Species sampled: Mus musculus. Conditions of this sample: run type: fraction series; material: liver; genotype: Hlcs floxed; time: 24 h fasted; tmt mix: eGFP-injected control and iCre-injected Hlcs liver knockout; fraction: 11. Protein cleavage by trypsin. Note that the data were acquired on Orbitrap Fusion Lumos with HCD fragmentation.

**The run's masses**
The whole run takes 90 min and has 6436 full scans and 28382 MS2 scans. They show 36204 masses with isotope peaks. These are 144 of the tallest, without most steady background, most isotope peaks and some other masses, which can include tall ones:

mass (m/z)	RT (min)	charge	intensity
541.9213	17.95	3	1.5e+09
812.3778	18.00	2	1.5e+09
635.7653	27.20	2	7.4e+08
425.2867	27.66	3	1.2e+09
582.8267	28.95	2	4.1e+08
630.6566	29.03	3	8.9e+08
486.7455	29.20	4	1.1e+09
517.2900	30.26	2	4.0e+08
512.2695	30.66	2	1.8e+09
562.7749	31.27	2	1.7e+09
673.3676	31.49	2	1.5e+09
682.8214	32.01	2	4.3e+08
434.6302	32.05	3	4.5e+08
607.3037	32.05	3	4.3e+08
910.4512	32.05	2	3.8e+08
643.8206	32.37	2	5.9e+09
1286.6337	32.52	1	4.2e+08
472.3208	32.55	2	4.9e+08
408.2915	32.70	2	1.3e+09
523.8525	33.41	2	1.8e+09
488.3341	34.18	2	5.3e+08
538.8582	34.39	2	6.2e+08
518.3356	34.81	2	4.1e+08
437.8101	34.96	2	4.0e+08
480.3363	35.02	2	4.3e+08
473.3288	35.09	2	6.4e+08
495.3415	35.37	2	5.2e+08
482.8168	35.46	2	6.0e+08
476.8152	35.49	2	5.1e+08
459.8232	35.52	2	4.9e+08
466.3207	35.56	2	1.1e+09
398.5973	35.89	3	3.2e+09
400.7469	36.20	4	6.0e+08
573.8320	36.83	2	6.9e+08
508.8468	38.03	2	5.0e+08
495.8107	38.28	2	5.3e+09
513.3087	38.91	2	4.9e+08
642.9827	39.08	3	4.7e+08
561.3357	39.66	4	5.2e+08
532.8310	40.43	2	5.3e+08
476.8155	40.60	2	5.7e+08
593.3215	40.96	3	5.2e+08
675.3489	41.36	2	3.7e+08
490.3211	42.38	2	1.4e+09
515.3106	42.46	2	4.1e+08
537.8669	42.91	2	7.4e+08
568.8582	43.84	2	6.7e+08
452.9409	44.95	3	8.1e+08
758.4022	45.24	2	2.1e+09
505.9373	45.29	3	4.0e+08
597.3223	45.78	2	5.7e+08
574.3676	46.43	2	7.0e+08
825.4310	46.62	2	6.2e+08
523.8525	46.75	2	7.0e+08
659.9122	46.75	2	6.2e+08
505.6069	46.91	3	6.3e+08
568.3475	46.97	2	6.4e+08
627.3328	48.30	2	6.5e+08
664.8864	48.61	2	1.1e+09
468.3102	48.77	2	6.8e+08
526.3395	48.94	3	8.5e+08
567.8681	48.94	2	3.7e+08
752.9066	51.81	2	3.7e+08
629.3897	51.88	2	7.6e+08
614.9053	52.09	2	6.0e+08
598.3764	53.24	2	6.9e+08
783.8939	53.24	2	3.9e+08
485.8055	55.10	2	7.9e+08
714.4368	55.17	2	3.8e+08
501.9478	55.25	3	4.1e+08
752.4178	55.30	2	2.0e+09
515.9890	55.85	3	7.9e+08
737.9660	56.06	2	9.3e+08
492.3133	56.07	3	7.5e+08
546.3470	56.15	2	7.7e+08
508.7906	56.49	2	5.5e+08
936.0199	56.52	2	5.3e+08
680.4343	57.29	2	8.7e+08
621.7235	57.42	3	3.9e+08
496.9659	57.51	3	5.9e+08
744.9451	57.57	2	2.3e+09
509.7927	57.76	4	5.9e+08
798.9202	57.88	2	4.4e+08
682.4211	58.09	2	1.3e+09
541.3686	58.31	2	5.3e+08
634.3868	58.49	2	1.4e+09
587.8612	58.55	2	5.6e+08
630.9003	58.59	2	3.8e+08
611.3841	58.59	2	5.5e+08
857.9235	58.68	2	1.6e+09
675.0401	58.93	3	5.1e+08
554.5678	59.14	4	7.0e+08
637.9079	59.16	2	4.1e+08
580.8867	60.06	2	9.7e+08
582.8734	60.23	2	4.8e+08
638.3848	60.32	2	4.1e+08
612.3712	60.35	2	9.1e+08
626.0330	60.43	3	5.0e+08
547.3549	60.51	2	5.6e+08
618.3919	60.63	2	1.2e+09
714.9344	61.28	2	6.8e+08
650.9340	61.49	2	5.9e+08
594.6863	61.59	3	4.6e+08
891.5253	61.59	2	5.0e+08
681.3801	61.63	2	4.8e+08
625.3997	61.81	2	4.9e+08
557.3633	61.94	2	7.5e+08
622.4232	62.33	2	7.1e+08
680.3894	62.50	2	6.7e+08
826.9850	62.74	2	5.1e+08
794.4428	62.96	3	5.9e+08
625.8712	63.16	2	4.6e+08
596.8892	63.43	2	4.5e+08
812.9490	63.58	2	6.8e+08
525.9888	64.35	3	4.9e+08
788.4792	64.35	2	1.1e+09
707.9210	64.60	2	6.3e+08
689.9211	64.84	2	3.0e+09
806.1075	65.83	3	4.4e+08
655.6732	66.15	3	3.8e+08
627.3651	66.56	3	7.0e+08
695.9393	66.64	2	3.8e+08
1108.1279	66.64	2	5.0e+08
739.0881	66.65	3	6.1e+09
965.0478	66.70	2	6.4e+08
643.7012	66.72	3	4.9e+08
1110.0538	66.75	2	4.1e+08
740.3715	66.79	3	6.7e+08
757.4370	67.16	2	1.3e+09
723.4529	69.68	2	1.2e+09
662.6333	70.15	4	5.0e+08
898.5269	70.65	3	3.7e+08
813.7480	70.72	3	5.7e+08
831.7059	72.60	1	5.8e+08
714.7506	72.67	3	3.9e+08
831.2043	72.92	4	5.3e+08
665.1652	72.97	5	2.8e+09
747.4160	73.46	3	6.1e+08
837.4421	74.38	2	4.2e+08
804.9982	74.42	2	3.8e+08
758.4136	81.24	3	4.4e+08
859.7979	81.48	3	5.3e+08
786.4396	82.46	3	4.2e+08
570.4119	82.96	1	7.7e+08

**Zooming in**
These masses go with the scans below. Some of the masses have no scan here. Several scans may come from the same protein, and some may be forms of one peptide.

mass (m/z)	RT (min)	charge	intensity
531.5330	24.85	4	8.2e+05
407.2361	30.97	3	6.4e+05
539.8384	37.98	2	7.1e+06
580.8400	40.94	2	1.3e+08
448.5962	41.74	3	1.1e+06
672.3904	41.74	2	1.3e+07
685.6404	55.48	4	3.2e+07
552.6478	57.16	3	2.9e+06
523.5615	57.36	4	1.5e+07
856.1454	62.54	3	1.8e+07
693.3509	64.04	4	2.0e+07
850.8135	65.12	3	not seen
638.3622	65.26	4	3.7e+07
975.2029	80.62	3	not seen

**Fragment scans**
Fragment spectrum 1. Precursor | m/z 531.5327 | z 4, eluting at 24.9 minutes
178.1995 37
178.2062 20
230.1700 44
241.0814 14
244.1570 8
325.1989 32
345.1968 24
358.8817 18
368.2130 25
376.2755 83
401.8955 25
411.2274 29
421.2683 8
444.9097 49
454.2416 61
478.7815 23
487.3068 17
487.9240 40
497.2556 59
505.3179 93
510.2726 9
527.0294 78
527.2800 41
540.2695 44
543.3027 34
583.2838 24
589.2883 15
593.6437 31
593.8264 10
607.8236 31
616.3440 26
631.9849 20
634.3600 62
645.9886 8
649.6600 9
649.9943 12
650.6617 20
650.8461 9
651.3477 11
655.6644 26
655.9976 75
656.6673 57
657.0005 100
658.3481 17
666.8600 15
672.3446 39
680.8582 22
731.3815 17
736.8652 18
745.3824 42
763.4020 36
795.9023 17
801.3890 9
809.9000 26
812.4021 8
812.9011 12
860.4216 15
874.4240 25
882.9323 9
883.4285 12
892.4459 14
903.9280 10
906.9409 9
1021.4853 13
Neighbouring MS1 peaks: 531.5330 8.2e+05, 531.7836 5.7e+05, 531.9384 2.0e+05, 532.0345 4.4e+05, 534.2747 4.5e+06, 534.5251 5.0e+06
Matched peaks: 376.2755 = y1 +K[TMT6plex], 505.3179 = y2 +E, 634.3600 = y3 +E, 763.4020 = y4 +E, 892.4459 = y5 +E, 1021.4853 = y6 +E, 593.6437 = y10^3, 345.1968 = b1 +[TMT6plex]-N[Deamidated], 325.1989 = b4^3 +K[TMT6plex]RD, 368.2130 = b5^3 +E, 411.2274 = b6^3 +E, 680.8582 = b7^2 +E, 454.2416 = b7^3, 745.3824 = b8^2 +E, 497.2556 = b8^3, 809.9000 = b9^2 +E, 540.2695 = b9^3, 874.4240 = b10^2 +E, 583.2838 = b10^3, 487.3068 = y2-H2O, 244.1570 = y2-H2O^2, 421.2683 = b3-NH3^2, 478.7815 = b4-NH3^2, 543.3027 = b5-NH3^2, 607.8236 = b6-NH3^2, 672.3446 = b7-NH3^2, 736.8652 = b8-NH3^2, 801.3890 = b9-NH3^2, 527.0294 = p-H2O^4, 527.2800 = p-NH3^4, 230.1700 = whole tag
Proposed sequence: [TMT6plex]-N[Deamidated]K[TMT6plex]RDEEEEEEK[TMT6plex]
Confidence: near certain, 99%
Protein: Calnexin (Canx, P35564)

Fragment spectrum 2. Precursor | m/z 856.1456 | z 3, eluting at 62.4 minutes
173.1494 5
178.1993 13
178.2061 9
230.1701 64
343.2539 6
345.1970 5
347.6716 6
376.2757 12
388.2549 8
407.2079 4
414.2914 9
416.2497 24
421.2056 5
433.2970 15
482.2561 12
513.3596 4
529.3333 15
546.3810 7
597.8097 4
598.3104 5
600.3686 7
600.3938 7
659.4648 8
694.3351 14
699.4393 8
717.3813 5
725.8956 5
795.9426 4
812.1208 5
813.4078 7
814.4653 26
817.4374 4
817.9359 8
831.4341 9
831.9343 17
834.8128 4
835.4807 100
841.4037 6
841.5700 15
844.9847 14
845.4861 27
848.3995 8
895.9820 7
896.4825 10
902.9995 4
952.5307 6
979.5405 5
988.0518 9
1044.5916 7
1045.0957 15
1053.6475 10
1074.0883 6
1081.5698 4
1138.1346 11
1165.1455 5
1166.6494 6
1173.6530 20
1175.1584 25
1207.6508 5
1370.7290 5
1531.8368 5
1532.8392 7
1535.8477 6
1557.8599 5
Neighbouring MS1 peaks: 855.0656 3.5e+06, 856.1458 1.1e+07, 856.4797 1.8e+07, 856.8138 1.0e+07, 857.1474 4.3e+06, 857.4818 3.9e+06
Matched peaks: 376.2757 = y1 +K[TMT6plex], 433.2970 = y2 +G, 546.3810 = y3 +L, 659.4648 = y4 +L, 416.2497 = b1 +[TMT6plex]-W, 529.3333 = b2 +L, 600.3686 = b3 +A, 699.4393 = b4 +V, 814.4653 = b5 +D, 597.8097 = b8^2 +HEN, 831.4341 = b12^2, 841.5700 = y6-CH4SO, 1053.6475 = y8-CH4SO, 388.2549 = a1, 834.8128 = p-CH4SO^3, 230.1701 = whole tag, 598.3104 = b8^2 M+1, 831.9343 = b12^2 M+1
Proposed sequence: [TMT6plex]-WLAVDHENVRPDM[Oxidation]VLLGK[TMT6plex]
Confidence: near certain, 99%
Protein: Ornithine aminotransferase, mitochondrial (Oat, P29758)

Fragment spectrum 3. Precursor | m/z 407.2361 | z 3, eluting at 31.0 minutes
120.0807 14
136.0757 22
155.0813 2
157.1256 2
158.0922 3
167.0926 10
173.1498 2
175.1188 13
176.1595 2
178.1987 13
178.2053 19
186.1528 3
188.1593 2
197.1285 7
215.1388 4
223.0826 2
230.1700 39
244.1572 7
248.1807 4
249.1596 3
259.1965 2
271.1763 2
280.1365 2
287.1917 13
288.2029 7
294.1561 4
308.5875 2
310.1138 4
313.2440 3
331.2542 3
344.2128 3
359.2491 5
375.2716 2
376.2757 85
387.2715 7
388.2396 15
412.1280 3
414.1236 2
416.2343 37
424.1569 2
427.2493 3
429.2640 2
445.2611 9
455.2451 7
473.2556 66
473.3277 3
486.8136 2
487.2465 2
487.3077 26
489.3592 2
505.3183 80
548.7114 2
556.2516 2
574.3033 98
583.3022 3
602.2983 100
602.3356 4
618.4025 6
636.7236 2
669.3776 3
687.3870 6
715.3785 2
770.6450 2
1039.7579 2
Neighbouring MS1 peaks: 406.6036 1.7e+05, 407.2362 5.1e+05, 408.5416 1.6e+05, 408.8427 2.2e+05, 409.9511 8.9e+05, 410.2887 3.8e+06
Matched peaks: 376.2757 = y1 +K[TMT6plex], 505.3183 = y2 +E, 618.4025 = y3 +I, 287.1917 = b1 +[TMT6plex]-G, 416.2343 = b2 +E, 473.2556 = b3 +G, 602.2983 = b4 +E, 715.3785 = b5 +I, 359.2491 = y1-NH3, 487.3077 = y2-H2O, 244.1572 = y2-H2O^2, 455.2451 = b3-H2O, 259.1965 = a1, 388.2396 = a2, 445.2611 = a3, 574.3033 = a4, 687.3870 = a5, 230.1700 = whole tag
Proposed sequence: [TMT6plex]-GEGEIEK[TMT6plex]
Confidence: near certain, 98%
Protein: Early endosome antigen 1 (Eea1, Q8BL66)

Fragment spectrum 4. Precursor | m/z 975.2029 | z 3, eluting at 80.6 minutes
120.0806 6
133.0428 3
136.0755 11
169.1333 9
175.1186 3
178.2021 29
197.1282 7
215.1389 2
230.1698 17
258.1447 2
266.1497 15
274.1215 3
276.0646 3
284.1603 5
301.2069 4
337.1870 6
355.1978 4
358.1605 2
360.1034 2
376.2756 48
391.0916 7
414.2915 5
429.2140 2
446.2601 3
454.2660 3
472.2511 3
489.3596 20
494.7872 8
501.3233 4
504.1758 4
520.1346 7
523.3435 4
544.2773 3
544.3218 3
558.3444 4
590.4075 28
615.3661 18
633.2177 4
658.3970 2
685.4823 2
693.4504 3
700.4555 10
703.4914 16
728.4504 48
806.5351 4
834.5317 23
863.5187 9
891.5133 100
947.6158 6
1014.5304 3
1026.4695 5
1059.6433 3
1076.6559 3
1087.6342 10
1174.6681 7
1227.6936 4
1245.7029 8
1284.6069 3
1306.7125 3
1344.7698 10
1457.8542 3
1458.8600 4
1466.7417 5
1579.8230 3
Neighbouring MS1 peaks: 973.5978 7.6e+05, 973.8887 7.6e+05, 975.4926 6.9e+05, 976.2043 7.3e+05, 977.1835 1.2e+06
Matched peaks: 376.2756 = y1 +K[TMT6plex], 489.3596 = y2 +I, 590.4075 = y3 +T, 703.4914 = y4 +L, 834.5317 = y5 +M, 947.6158 = y6 +I, 1076.6559 = y7 +E, 1306.7125 = y9 +DD, 1466.7417 = y10 +C[Carbamidomethyl], 1579.8230 = y11 +L, 301.2069 = b1 +[TMT6plex]-A, 414.2915 = b2 +L, 501.3233 = b3 +S, 558.3444 = b4 +G, 615.3661 = b5 +G, 728.4504 = b6 +L, 891.5133 = b7 +Y, 1087.6342 = b9 +PV, 1174.6681 = b10 +S, 1245.7029 = b11 +A, 1344.7698 = b12 +V, 1457.8542 = b13 +L, 685.4823 = y4-H2O, 1227.6936 = b11-H2O, 700.4555 = a6, 863.5187 = a7, 1059.6433 = a9, 169.1333 = int PV-CO, 197.1282 = int PV, 215.1389 = int LT, 258.1447 = int LSG, 266.1497 = int PVS-H2O, 274.1215 = int LC[Carbamidomethyl], 276.0646 = int C[Carbamidomethyl]D, 284.1603 = int PVS, 355.1978 = int PVSA, 358.1605 = int DEI, 360.1034 = int DDE, 391.0916 = int C[Carbamidomethyl]DD, 454.2660 = int PVSAV, 504.1758 = int LC[Carbamidomethyl]DD, 520.1346 = int C[Carbamidomethyl]DDE, 133.0428 = immonium C(cam), 136.0755 = immonium Y, 230.1698 = whole tag, 1458.8600 = b13 M+1
Proposed sequence: [TMT6plex]-ALSGGLYPVSAVLC[Carbamidomethyl]DDEIMLTIK[TMT6plex]
Confidence: near certain, 99%
Protein: Ornithine aminotransferase, mitochondrial (Oat, P29758)

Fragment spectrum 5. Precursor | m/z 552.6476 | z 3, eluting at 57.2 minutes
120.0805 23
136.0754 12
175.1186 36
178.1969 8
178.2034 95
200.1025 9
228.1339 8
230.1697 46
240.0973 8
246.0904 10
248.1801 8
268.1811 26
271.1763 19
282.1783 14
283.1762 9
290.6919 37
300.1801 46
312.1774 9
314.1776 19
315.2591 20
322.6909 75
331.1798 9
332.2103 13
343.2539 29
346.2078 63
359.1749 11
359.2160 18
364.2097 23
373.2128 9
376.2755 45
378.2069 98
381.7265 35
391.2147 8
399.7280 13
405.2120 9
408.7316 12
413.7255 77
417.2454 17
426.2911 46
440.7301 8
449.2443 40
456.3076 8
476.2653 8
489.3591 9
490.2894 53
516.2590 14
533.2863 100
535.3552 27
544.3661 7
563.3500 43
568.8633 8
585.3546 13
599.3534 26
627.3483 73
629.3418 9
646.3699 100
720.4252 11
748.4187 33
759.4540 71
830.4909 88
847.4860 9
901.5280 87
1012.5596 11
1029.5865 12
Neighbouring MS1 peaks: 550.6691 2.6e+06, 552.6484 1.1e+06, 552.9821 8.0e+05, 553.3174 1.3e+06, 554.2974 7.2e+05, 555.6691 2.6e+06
Matched peaks: 175.1186 = y1 +R, 476.2653 = y4 +GMI, 533.2863 = y5 +G, 646.3699 = y6 +L, 759.4540 = y7 +L, 830.4909 = y8 +A, 901.5280 = y9 +A, 1029.5865 = y10 +Q, 343.2539 = b1 +[TMT6plex]-L, 490.2894 = b2 +M[Oxidation], 627.3483 = b3 +H, 314.1776 = b3^2, 378.2069 = b4^2 +Q, 413.7255 = b5^2 +A, 449.2443 = b6^2 +A, 271.1763 = y2-NH3, 516.2590 = y5-NH3, 629.3418 = y6-NH3, 1012.5596 = y10-NH3, 426.2911 = b2-CH4SO, 563.3500 = b3-CH4SO, 405.2120 = b5-NH3^2, 440.7301 = b6-NH3^2, 315.2591 = a1, 599.3534 = a3, 200.1025 = int QA, 228.1339 = int LGG, 246.0904 = int GGM, 359.1749 = int LGGM, 230.1697 = whole tag
Proposed sequence: [TMT6plex]-LM[Oxidation]HQAALLGGMIR
Confidence: near certain, 99%
Protein: Thioredoxin reductase 2, mitochondrial (Txnrd2, Q9JLT4)

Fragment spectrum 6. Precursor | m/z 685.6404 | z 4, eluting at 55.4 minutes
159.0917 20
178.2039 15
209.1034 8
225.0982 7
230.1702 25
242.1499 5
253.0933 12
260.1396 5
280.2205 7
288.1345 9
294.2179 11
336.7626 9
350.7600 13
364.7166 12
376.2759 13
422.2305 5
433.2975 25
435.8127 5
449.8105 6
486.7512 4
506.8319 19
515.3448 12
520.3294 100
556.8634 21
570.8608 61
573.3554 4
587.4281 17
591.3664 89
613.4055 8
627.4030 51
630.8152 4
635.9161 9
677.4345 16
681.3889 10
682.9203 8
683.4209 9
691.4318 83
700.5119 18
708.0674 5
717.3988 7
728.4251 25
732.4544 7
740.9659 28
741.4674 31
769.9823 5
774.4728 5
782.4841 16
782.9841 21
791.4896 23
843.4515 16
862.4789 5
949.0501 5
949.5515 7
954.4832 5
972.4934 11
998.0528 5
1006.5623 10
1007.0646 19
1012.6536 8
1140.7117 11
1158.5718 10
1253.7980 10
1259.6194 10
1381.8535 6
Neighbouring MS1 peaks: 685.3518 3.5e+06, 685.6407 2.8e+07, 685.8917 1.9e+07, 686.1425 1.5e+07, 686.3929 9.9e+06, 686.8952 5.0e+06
Matched peaks: 376.2759 = y1 +K[TMT6plex], 433.2975 = y2 +G, 520.3294 = y3 +S, 591.3664 = y4 +A, 728.4251 = y5 +H, 364.7166 = y5^2, 843.4515 = y6 +D, 422.2305 = y6^2, 972.4934 = y7 +E, 486.7512 = y7^2, 1158.5718 = y8 +W, 1259.6194 = y9 +T, 587.4281 = b1 +[TMT6plex]-K[TMT6plex], 294.2179 = b1^2, 700.5119 = b2 +L, 350.7600 = b2^2, 449.8105 = b4^2 +PT, 1012.6536 = b5 +N, 506.8319 = b5^2, 1140.7117 = b6 +Q, 570.8608 = b6^2, 1253.7980 = b7 +L, 627.4030 = b7^2, 1381.8535 = b8 +Q, 691.4318 = b8^2, 740.9659 = b9^2 +V, 791.4896 = b10^2 +T, 949.0501 = b12^2 +WE, 1006.5623 = b13^2 +D, 573.3554 = y4-H2O, 954.4832 = y7-H2O, 682.9203 = b8-NH3^2, 732.4544 = b9-NH3^2, 782.4841 = b10-H2O^2, 782.9841 = b10-NH3^2, 998.0528 = b13-NH3^2, 681.3889 = p-NH3^4, 209.1034 = int HA, 225.0982 = int DH-CO, 242.1499 = int QL, 253.0933 = int DH, 260.1396 = int TW-CO, 288.1345 = int TW, 159.0917 = immonium W, 230.1702 = whole tag, 683.4209 = b8-NH3^2 M+1, 741.4674 = b9^2 M+1, 949.5515 = b12^2 M+1, 1007.0646 = b13^2 M+1
Proposed sequence: [TMT6plex]-K[TMT6plex]LPTNQLQVTWEDHASGK[TMT6plex]
Confidence: near certain, 99%
Protein: Thioredoxin reductase 2, mitochondrial (Txnrd2, Q9JLT4)

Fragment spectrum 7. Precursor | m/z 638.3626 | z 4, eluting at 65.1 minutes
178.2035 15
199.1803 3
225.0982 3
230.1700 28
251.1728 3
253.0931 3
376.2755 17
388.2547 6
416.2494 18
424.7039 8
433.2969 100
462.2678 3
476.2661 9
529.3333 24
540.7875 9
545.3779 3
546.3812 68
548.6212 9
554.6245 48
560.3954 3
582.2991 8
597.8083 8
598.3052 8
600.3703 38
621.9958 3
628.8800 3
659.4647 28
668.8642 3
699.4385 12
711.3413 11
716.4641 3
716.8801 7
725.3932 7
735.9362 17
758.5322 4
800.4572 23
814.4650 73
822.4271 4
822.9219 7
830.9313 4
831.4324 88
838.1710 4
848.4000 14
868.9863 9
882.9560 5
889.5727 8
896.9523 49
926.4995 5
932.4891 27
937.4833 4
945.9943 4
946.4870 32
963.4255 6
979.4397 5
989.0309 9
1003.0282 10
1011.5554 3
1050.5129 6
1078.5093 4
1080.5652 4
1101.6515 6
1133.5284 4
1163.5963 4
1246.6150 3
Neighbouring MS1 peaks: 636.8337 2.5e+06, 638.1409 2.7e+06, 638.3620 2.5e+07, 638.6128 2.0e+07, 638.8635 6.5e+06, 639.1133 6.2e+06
Relative to scan 2, the neutral mass is about 15.99 Da lighter. Shared peaks include that scan's b4, b5, b8^2, b12^2, y1, y2, y3 and y4.
Matched peaks: 376.2755 = y1 +K[TMT6plex], 433.2969 = y2 +G, 546.3812 = y3 +L, 659.4647 = y4 +L, 758.5322 = y5 +V, 889.5727 = y6 +M, 1101.6515 = y8 +PD, 735.9362 = y11^2 +NVR, 800.4572 = y12^2 +E, 868.9863 = y13^2 +H, 926.4995 = y14^2 +D, 1011.5554 = y16^2 +AV, 416.2494 = b1 +[TMT6plex]-W, 529.3333 = b2 +L, 600.3703 = b3 +A, 699.4385 = b4 +V, 814.4650 = b5 +D, 476.2661 = b6^2 +H, 1080.5652 = b7 +E, 540.7875 = b7^2, 597.8083 = b8^2 +N, 725.3932 = b10^2 +VR, 831.4324 = b12^2 +PD, 554.6245 = b12^3, 896.9523 = b13^2 +M, 598.3052 = b13^3, 946.4870 = b14^2 +V, 1003.0282 = b15^2 +L, 716.8801 = b10-NH3^2, 822.4271 = b12-H2O^2, 822.9219 = b12-NH3^2, 937.4833 = b14-H2O^2, 388.2547 = a1, 225.0982 = int DH-CO, 253.0931 = int DH, 230.1700 = whole tag
Proposed sequence: [TMT6plex]-WLAVDHENVRPDMVLLGK[TMT6plex]
Confidence: near certain, 99%
Protein: Ornithine aminotransferase, mitochondrial (Oat, P29758)

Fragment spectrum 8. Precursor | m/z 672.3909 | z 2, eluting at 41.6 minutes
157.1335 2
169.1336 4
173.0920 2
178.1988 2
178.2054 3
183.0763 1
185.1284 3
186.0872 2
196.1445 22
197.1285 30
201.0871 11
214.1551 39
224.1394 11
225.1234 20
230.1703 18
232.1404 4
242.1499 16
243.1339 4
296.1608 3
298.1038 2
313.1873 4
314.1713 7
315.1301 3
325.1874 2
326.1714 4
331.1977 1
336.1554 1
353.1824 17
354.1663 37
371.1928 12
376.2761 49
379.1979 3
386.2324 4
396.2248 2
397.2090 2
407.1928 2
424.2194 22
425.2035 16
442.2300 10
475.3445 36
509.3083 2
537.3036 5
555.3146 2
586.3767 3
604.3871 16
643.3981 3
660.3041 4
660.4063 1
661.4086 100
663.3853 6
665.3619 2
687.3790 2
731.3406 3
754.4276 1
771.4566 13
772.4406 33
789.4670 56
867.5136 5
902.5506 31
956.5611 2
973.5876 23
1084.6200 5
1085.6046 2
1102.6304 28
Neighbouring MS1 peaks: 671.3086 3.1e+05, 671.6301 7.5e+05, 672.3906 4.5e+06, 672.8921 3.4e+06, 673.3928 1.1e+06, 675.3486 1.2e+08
Matched peaks: 376.2761 = y1 +K[TMT6plex], 475.3445 = y2 +V, 604.3871 = y3 +E, 661.4086 = y4 +G, 789.4670 = y5 +Q, 902.5506 = y6 +L, 973.5876 = y7 +A, 1102.6304 = y8 +E, 242.1499 = b2 +QI, 371.1928 = b3 +E, 442.2300 = b4 +A, 555.3146 = b5 +L, 586.3767 = y3-H2O, 643.3981 = y4-H2O, 771.4566 = y5-H2O, 772.4406 = y5-NH3, 386.2324 = y5-H2O^2, 956.5611 = y7-NH3, 1084.6200 = y8-H2O, 1085.6046 = y8-NH3, 224.1394 = b2-H2O, 225.1234 = b2-NH3, 353.1824 = b3-H2O, 354.1663 = b3-NH3, 424.2194 = b4-H2O, 425.2035 = b4-NH3, 537.3036 = b5-H2O, 665.3619 = b6-H2O, 214.1551 = a2, 663.3853 = p-H2O^2, 157.1335 = int AL-CO, 173.0920 = int EA-CO, 183.0763 = int EA-H2O, 185.1284 = int AL, 186.0872 = int QG, 201.0871 = int EA, 243.1339 = int IE, 296.1608 = int IEA-H2O, 313.1873 = int ALQ, 314.1713 = int IEA, 315.1301 = int QGE, 230.1703 = whole tag
Proposed sequence: QIEALQGEVK[TMT6plex]
Confidence: near certain, 99%
Protein: Early endosome antigen 1 (Eea1, Q8BL66)

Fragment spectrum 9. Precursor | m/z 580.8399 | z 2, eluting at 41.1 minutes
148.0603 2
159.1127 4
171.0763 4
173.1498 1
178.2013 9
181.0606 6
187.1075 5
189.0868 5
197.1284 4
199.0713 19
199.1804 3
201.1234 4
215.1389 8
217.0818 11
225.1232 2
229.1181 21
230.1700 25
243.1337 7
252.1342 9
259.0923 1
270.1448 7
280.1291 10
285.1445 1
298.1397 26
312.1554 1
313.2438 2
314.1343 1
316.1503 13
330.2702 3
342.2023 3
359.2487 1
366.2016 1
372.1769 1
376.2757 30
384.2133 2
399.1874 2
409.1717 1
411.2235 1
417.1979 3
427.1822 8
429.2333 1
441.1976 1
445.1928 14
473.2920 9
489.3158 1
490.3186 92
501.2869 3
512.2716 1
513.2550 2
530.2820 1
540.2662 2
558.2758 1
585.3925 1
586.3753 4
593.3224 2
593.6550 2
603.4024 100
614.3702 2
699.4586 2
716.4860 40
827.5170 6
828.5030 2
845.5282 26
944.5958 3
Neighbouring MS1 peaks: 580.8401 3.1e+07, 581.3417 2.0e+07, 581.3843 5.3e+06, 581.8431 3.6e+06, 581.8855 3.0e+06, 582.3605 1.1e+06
Matched peaks: 376.2757 = y1 +K[TMT6plex], 490.3186 = y2 +N, 603.4024 = y3 +I, 716.4860 = y4 +I, 845.5282 = y5 +E, 944.5958 = y6 +V, 217.0818 = b2 +ES, 316.1503 = b3 +V, 445.1928 = b4 +E, 558.2758 = b5 +I, 359.2487 = y1-NH3, 473.2920 = y2-NH3, 585.3925 = y3-H2O, 586.3753 = y3-NH3, 699.4586 = y4-NH3, 827.5170 = y5-H2O, 828.5030 = y5-NH3, 199.0713 = b2-H2O, 298.1397 = b3-H2O, 427.1822 = b4-H2O, 540.2662 = b5-H2O, 189.0868 = a2, 417.1979 = a4, 530.2820 = a5, 159.1127 = int SV-CO, 187.1075 = int SV, 201.1234 = int VE-CO, 215.1389 = int EI-CO, 225.1232 = int EI-H2O, 229.1181 = int VE, 243.1337 = int EI, 342.2023 = int VEI, 429.2333 = int SVEI, 230.1700 = whole tag
Proposed sequence: ESVEIINK[TMT6plex]
Confidence: near certain, 99%
Protein: Ornithine aminotransferase, mitochondrial (Oat, P29758)

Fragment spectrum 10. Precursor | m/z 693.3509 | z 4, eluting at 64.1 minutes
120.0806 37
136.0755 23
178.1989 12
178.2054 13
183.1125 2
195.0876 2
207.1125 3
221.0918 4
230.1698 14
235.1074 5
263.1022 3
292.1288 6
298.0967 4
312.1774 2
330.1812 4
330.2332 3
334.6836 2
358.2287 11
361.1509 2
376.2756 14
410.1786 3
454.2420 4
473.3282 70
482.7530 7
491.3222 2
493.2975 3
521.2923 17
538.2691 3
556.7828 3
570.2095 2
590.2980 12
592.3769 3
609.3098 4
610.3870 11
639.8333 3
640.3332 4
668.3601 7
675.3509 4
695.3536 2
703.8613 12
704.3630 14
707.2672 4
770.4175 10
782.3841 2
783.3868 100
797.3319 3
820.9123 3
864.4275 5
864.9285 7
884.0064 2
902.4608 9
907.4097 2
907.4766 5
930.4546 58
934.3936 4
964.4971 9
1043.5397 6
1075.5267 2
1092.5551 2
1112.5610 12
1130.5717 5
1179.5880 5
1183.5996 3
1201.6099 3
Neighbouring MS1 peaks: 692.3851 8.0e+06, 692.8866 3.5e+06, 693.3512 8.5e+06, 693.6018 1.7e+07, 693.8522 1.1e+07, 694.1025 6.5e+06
Matched peaks: 376.2756 = y1 +K[TMT6plex], 473.3282 = y2 +P, 610.3870 = y3 +H, 770.4175 = y4 +C[Carbamidomethyl], 907.4766 = y5 +H, 454.2420 = y5^2, 964.4971 = y6 +G, 482.7530 = y6^2, 1092.5551 = y7 +Q, 1179.5880 = y8 +S, 590.2980 = y8^2, 639.8333 = y9^2 +V, 675.3509 = y10^2 +A, 703.8613 = y11^2 +G, 820.9123 = y13^2 +AY, 864.4275 = y14^2 +S, 358.2287 = b1 +[TMT6plex]-Q, 521.2923 = b2 +Y, 668.3601 = b3 +F, 783.3868 = b4 +D, 930.4546 = b5 +F, 1043.5397 = b6 +L, 1130.5717 = b7 +S, 1201.6099 = b8 +A, 592.3769 = y3-H2O, 1075.5267 = y7-NH3, 538.2691 = y7-NH3^2, 695.3536 = y11-NH3^2, 1112.5610 = b7-H2O, 1183.5996 = b8-H2O, 330.2332 = a1, 493.2975 = a2, 902.4608 = a5, 195.0876 = int GH, 207.1125 = int AY-CO, 221.0918 = int YG, 235.1074 = int AY, 263.1022 = int FD, 292.1288 = int AYG, 298.0967 = int HC[Carbamidomethyl], 410.1786 = int SQGH, 120.0806 = immonium F, 136.0755 = immonium Y, 230.1698 = whole tag, 640.3332 = y9^2 M+1, 704.3630 = y11^2 M+1, 864.9285 = y14^2 M+1
Proposed sequence: [TMT6plex]-QYFDFLSAYGAVSQGHC[Carbamidomethyl]HPK[TMT6plex]
Confidence: near certain, 99%
Protein: Ornithine aminotransferase, mitochondrial (Oat, P29758)

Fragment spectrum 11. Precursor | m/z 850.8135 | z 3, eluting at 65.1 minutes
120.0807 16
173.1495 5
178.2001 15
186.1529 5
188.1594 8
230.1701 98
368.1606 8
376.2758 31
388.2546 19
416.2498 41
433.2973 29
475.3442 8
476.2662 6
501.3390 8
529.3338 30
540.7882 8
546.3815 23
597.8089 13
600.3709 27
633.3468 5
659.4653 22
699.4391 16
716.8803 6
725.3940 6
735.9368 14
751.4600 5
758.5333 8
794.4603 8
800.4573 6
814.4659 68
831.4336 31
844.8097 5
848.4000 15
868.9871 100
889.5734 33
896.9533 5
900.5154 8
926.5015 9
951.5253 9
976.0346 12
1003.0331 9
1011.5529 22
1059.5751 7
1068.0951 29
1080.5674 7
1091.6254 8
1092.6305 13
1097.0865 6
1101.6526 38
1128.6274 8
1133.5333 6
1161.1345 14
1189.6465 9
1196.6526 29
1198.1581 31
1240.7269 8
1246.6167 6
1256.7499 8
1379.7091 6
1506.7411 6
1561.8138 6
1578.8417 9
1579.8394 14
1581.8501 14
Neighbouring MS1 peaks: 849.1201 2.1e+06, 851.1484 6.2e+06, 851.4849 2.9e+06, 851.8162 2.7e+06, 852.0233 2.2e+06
The same neutral mass as scan 7, at another charge and at about the same time. Shared peaks include that scan's y5, y6, y8, y11^2, y12^2, y13^2, y14^2 and y16^2.
Matched peaks: 376.2758 = y1 +K[TMT6plex], 433.2973 = y2 +G, 546.3815 = y3 +L, 659.4653 = y4 +L, 758.5333 = y5 +V, 889.5734 = y6 +M, 1101.6526 = y8 +PD, 735.9368 = y11^2 +NVR, 800.4573 = y12^2 +E, 868.9871 = y13^2 +H, 926.5015 = y14^2 +D, 976.0346 = y15^2 +V, 1011.5529 = y16^2 +A, 1068.0951 = y17^2 +L, 416.2498 = b1 +[TMT6plex]-W, 529.3338 = b2 +L, 600.3709 = b3 +A, 699.4391 = b4 +V, 814.4659 = b5 +D, 951.5253 = b6 +H, 476.2662 = b6^2, 1080.5674 = b7 +E, 540.7882 = b7^2, 597.8089 = b8^2 +N, 725.3940 = b10^2 +VR, 831.4336 = b12^2 +PD, 896.9533 = b13^2 +M, 1003.0331 = b15^2 +VL, 1059.5751 = b16^2 +L, 1240.7269 = y9-NH3, 716.8803 = b10-NH3^2, 388.2546 = a1, 501.3390 = a2, 844.8097 = p-H2O^3, 230.1701 = whole tag
Proposed sequence: [TMT6plex]-WLAVDHENVRPDMVLLGK[TMT6plex]
Confidence: near certain, 99%
Protein: Ornithine aminotransferase, mitochondrial (Oat, P29758)

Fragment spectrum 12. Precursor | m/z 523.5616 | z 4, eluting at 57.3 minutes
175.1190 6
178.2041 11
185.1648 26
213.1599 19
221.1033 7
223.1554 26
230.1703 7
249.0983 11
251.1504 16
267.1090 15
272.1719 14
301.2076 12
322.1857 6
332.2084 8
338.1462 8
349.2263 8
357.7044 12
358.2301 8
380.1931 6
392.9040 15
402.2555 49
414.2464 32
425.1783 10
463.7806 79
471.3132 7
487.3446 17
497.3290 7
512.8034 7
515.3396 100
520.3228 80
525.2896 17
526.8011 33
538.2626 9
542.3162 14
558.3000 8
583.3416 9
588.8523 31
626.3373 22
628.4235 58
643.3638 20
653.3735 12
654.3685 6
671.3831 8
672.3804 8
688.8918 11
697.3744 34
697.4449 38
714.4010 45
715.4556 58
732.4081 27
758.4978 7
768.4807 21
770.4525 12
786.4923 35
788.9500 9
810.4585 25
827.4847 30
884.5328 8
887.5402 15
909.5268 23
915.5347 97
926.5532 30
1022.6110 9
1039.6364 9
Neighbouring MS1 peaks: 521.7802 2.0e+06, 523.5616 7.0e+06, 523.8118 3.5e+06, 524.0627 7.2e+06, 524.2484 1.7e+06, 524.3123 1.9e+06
Matched peaks: 175.1190 = y1 +R, 272.1719 = y2 +P, 542.3162 = y5 +GGR, 643.3638 = y6 +T, 322.1857 = y6^2, 714.4010 = y7 +A, 357.7044 = y7^2, 827.4847 = y8 +I, 414.2464 = y8^2, 926.5532 = y9 +V, 463.7806 = y9^2, 1039.6364 = y10 +I, 520.3228 = y10^2, 588.8523 = y11^2 +H, 392.9040 = y11^3, 653.3735 = y12^2 +E, 688.8918 = y13^2 +A, 732.4081 = y14^2 +S, 788.9500 = y15^2 +L, 301.2076 = b1 +[TMT6plex]-A, 402.2555 = b2 +T, 515.3396 = b3 +L, 628.4235 = b4 +L, 715.4556 = b5 +S, 786.4923 = b6 +A, 915.5347 = b7 +E, 526.8011 = b8^2 +H, 583.3416 = b9^2 +I, 525.2896 = y5-NH3, 626.3373 = y6-NH3, 697.3744 = y7-NH3, 810.4585 = y8-NH3, 909.5268 = y9-NH3, 1022.6110 = y10-NH3, 497.3290 = b3-H2O, 697.4449 = b5-H2O, 768.4807 = b6-H2O, 487.3446 = a3, 758.4978 = a6, 887.5402 = a7, 185.1648 = int IV-CO, 213.1599 = int IV, 223.1554 = int HI-CO, 249.0983 = int EH-H2O, 251.1504 = int HI, 267.1090 = int EH, 338.1462 = int AEH, 380.1931 = int EHI, 425.1783 = int SAEH, 230.1703 = whole tag
Proposed sequence: [TMT6plex]-ATLLSAEHIVIATGGRPR
Confidence: near certain, 99%
Protein: Thioredoxin reductase 2, mitochondrial (Txnrd2, Q9JLT4)

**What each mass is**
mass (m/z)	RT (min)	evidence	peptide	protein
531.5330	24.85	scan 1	[TMT6plex]-N[Deamidated]K[TMT6plex]RDEEEEEEK[TMT6plex]	Canx
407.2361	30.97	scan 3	[TMT6plex]-GEGEIEK[TMT6plex]	Eea1
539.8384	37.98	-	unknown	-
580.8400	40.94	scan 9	ESVEIINK[TMT6plex]	Oat
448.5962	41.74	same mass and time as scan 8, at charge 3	QIEALQGEVK[TMT6plex]	Eea1
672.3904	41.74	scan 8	QIEALQGEVK[TMT6plex]	Eea1
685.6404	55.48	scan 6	[TMT6plex]-K[TMT6plex]LPTNQLQVTWEDHASGK[TMT6plex]	Txnrd2
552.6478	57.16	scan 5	[TMT6plex]-LM[Oxidation]HQAALLGGMIR	Txnrd2
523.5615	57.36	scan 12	[TMT6plex]-ATLLSAEHIVIATGGRPR	Txnrd2
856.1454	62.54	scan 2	[TMT6plex]-WLAVDHENVRPDM[Oxidation]VLLGK[TMT6plex]	Oat
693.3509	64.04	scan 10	[TMT6plex]-QYFDFLSAYGAVSQGHC[Carbamidomethyl]HPK[TMT6plex]	Oat
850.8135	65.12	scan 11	[TMT6plex]-WLAVDHENVRPDMVLLGK[TMT6plex]	Oat
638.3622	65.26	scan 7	[TMT6plex]-WLAVDHENVRPDMVLLGK[TMT6plex]	Oat
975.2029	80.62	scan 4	[TMT6plex]-ALSGGLYPVSAVLC[Carbamidomethyl]DDEIMLTIK[TMT6plex]	Oat

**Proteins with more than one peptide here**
- Scans 2, 4, 7, 9, 10 and 11: 4 peptides of Ornithine aminotransferase, mitochondrial (Oat, P29758). These scans cover residues 77-96, 275-315 and 427-434 of its 439 residues.
- Scans 3 and 8: 2 peptides of Early endosome antigen 1 (Eea1, Q8BL66). These scans cover residues 974-983 and 1302-1308 of its 1411 residues.
- Scans 5, 6 and 12: 3 peptides of Thioredoxin reductase 2, mitochondrial (Txnrd2, Q9JLT4). These scans cover residues 96-108, 176-193 and 286-303 of its 524 residues.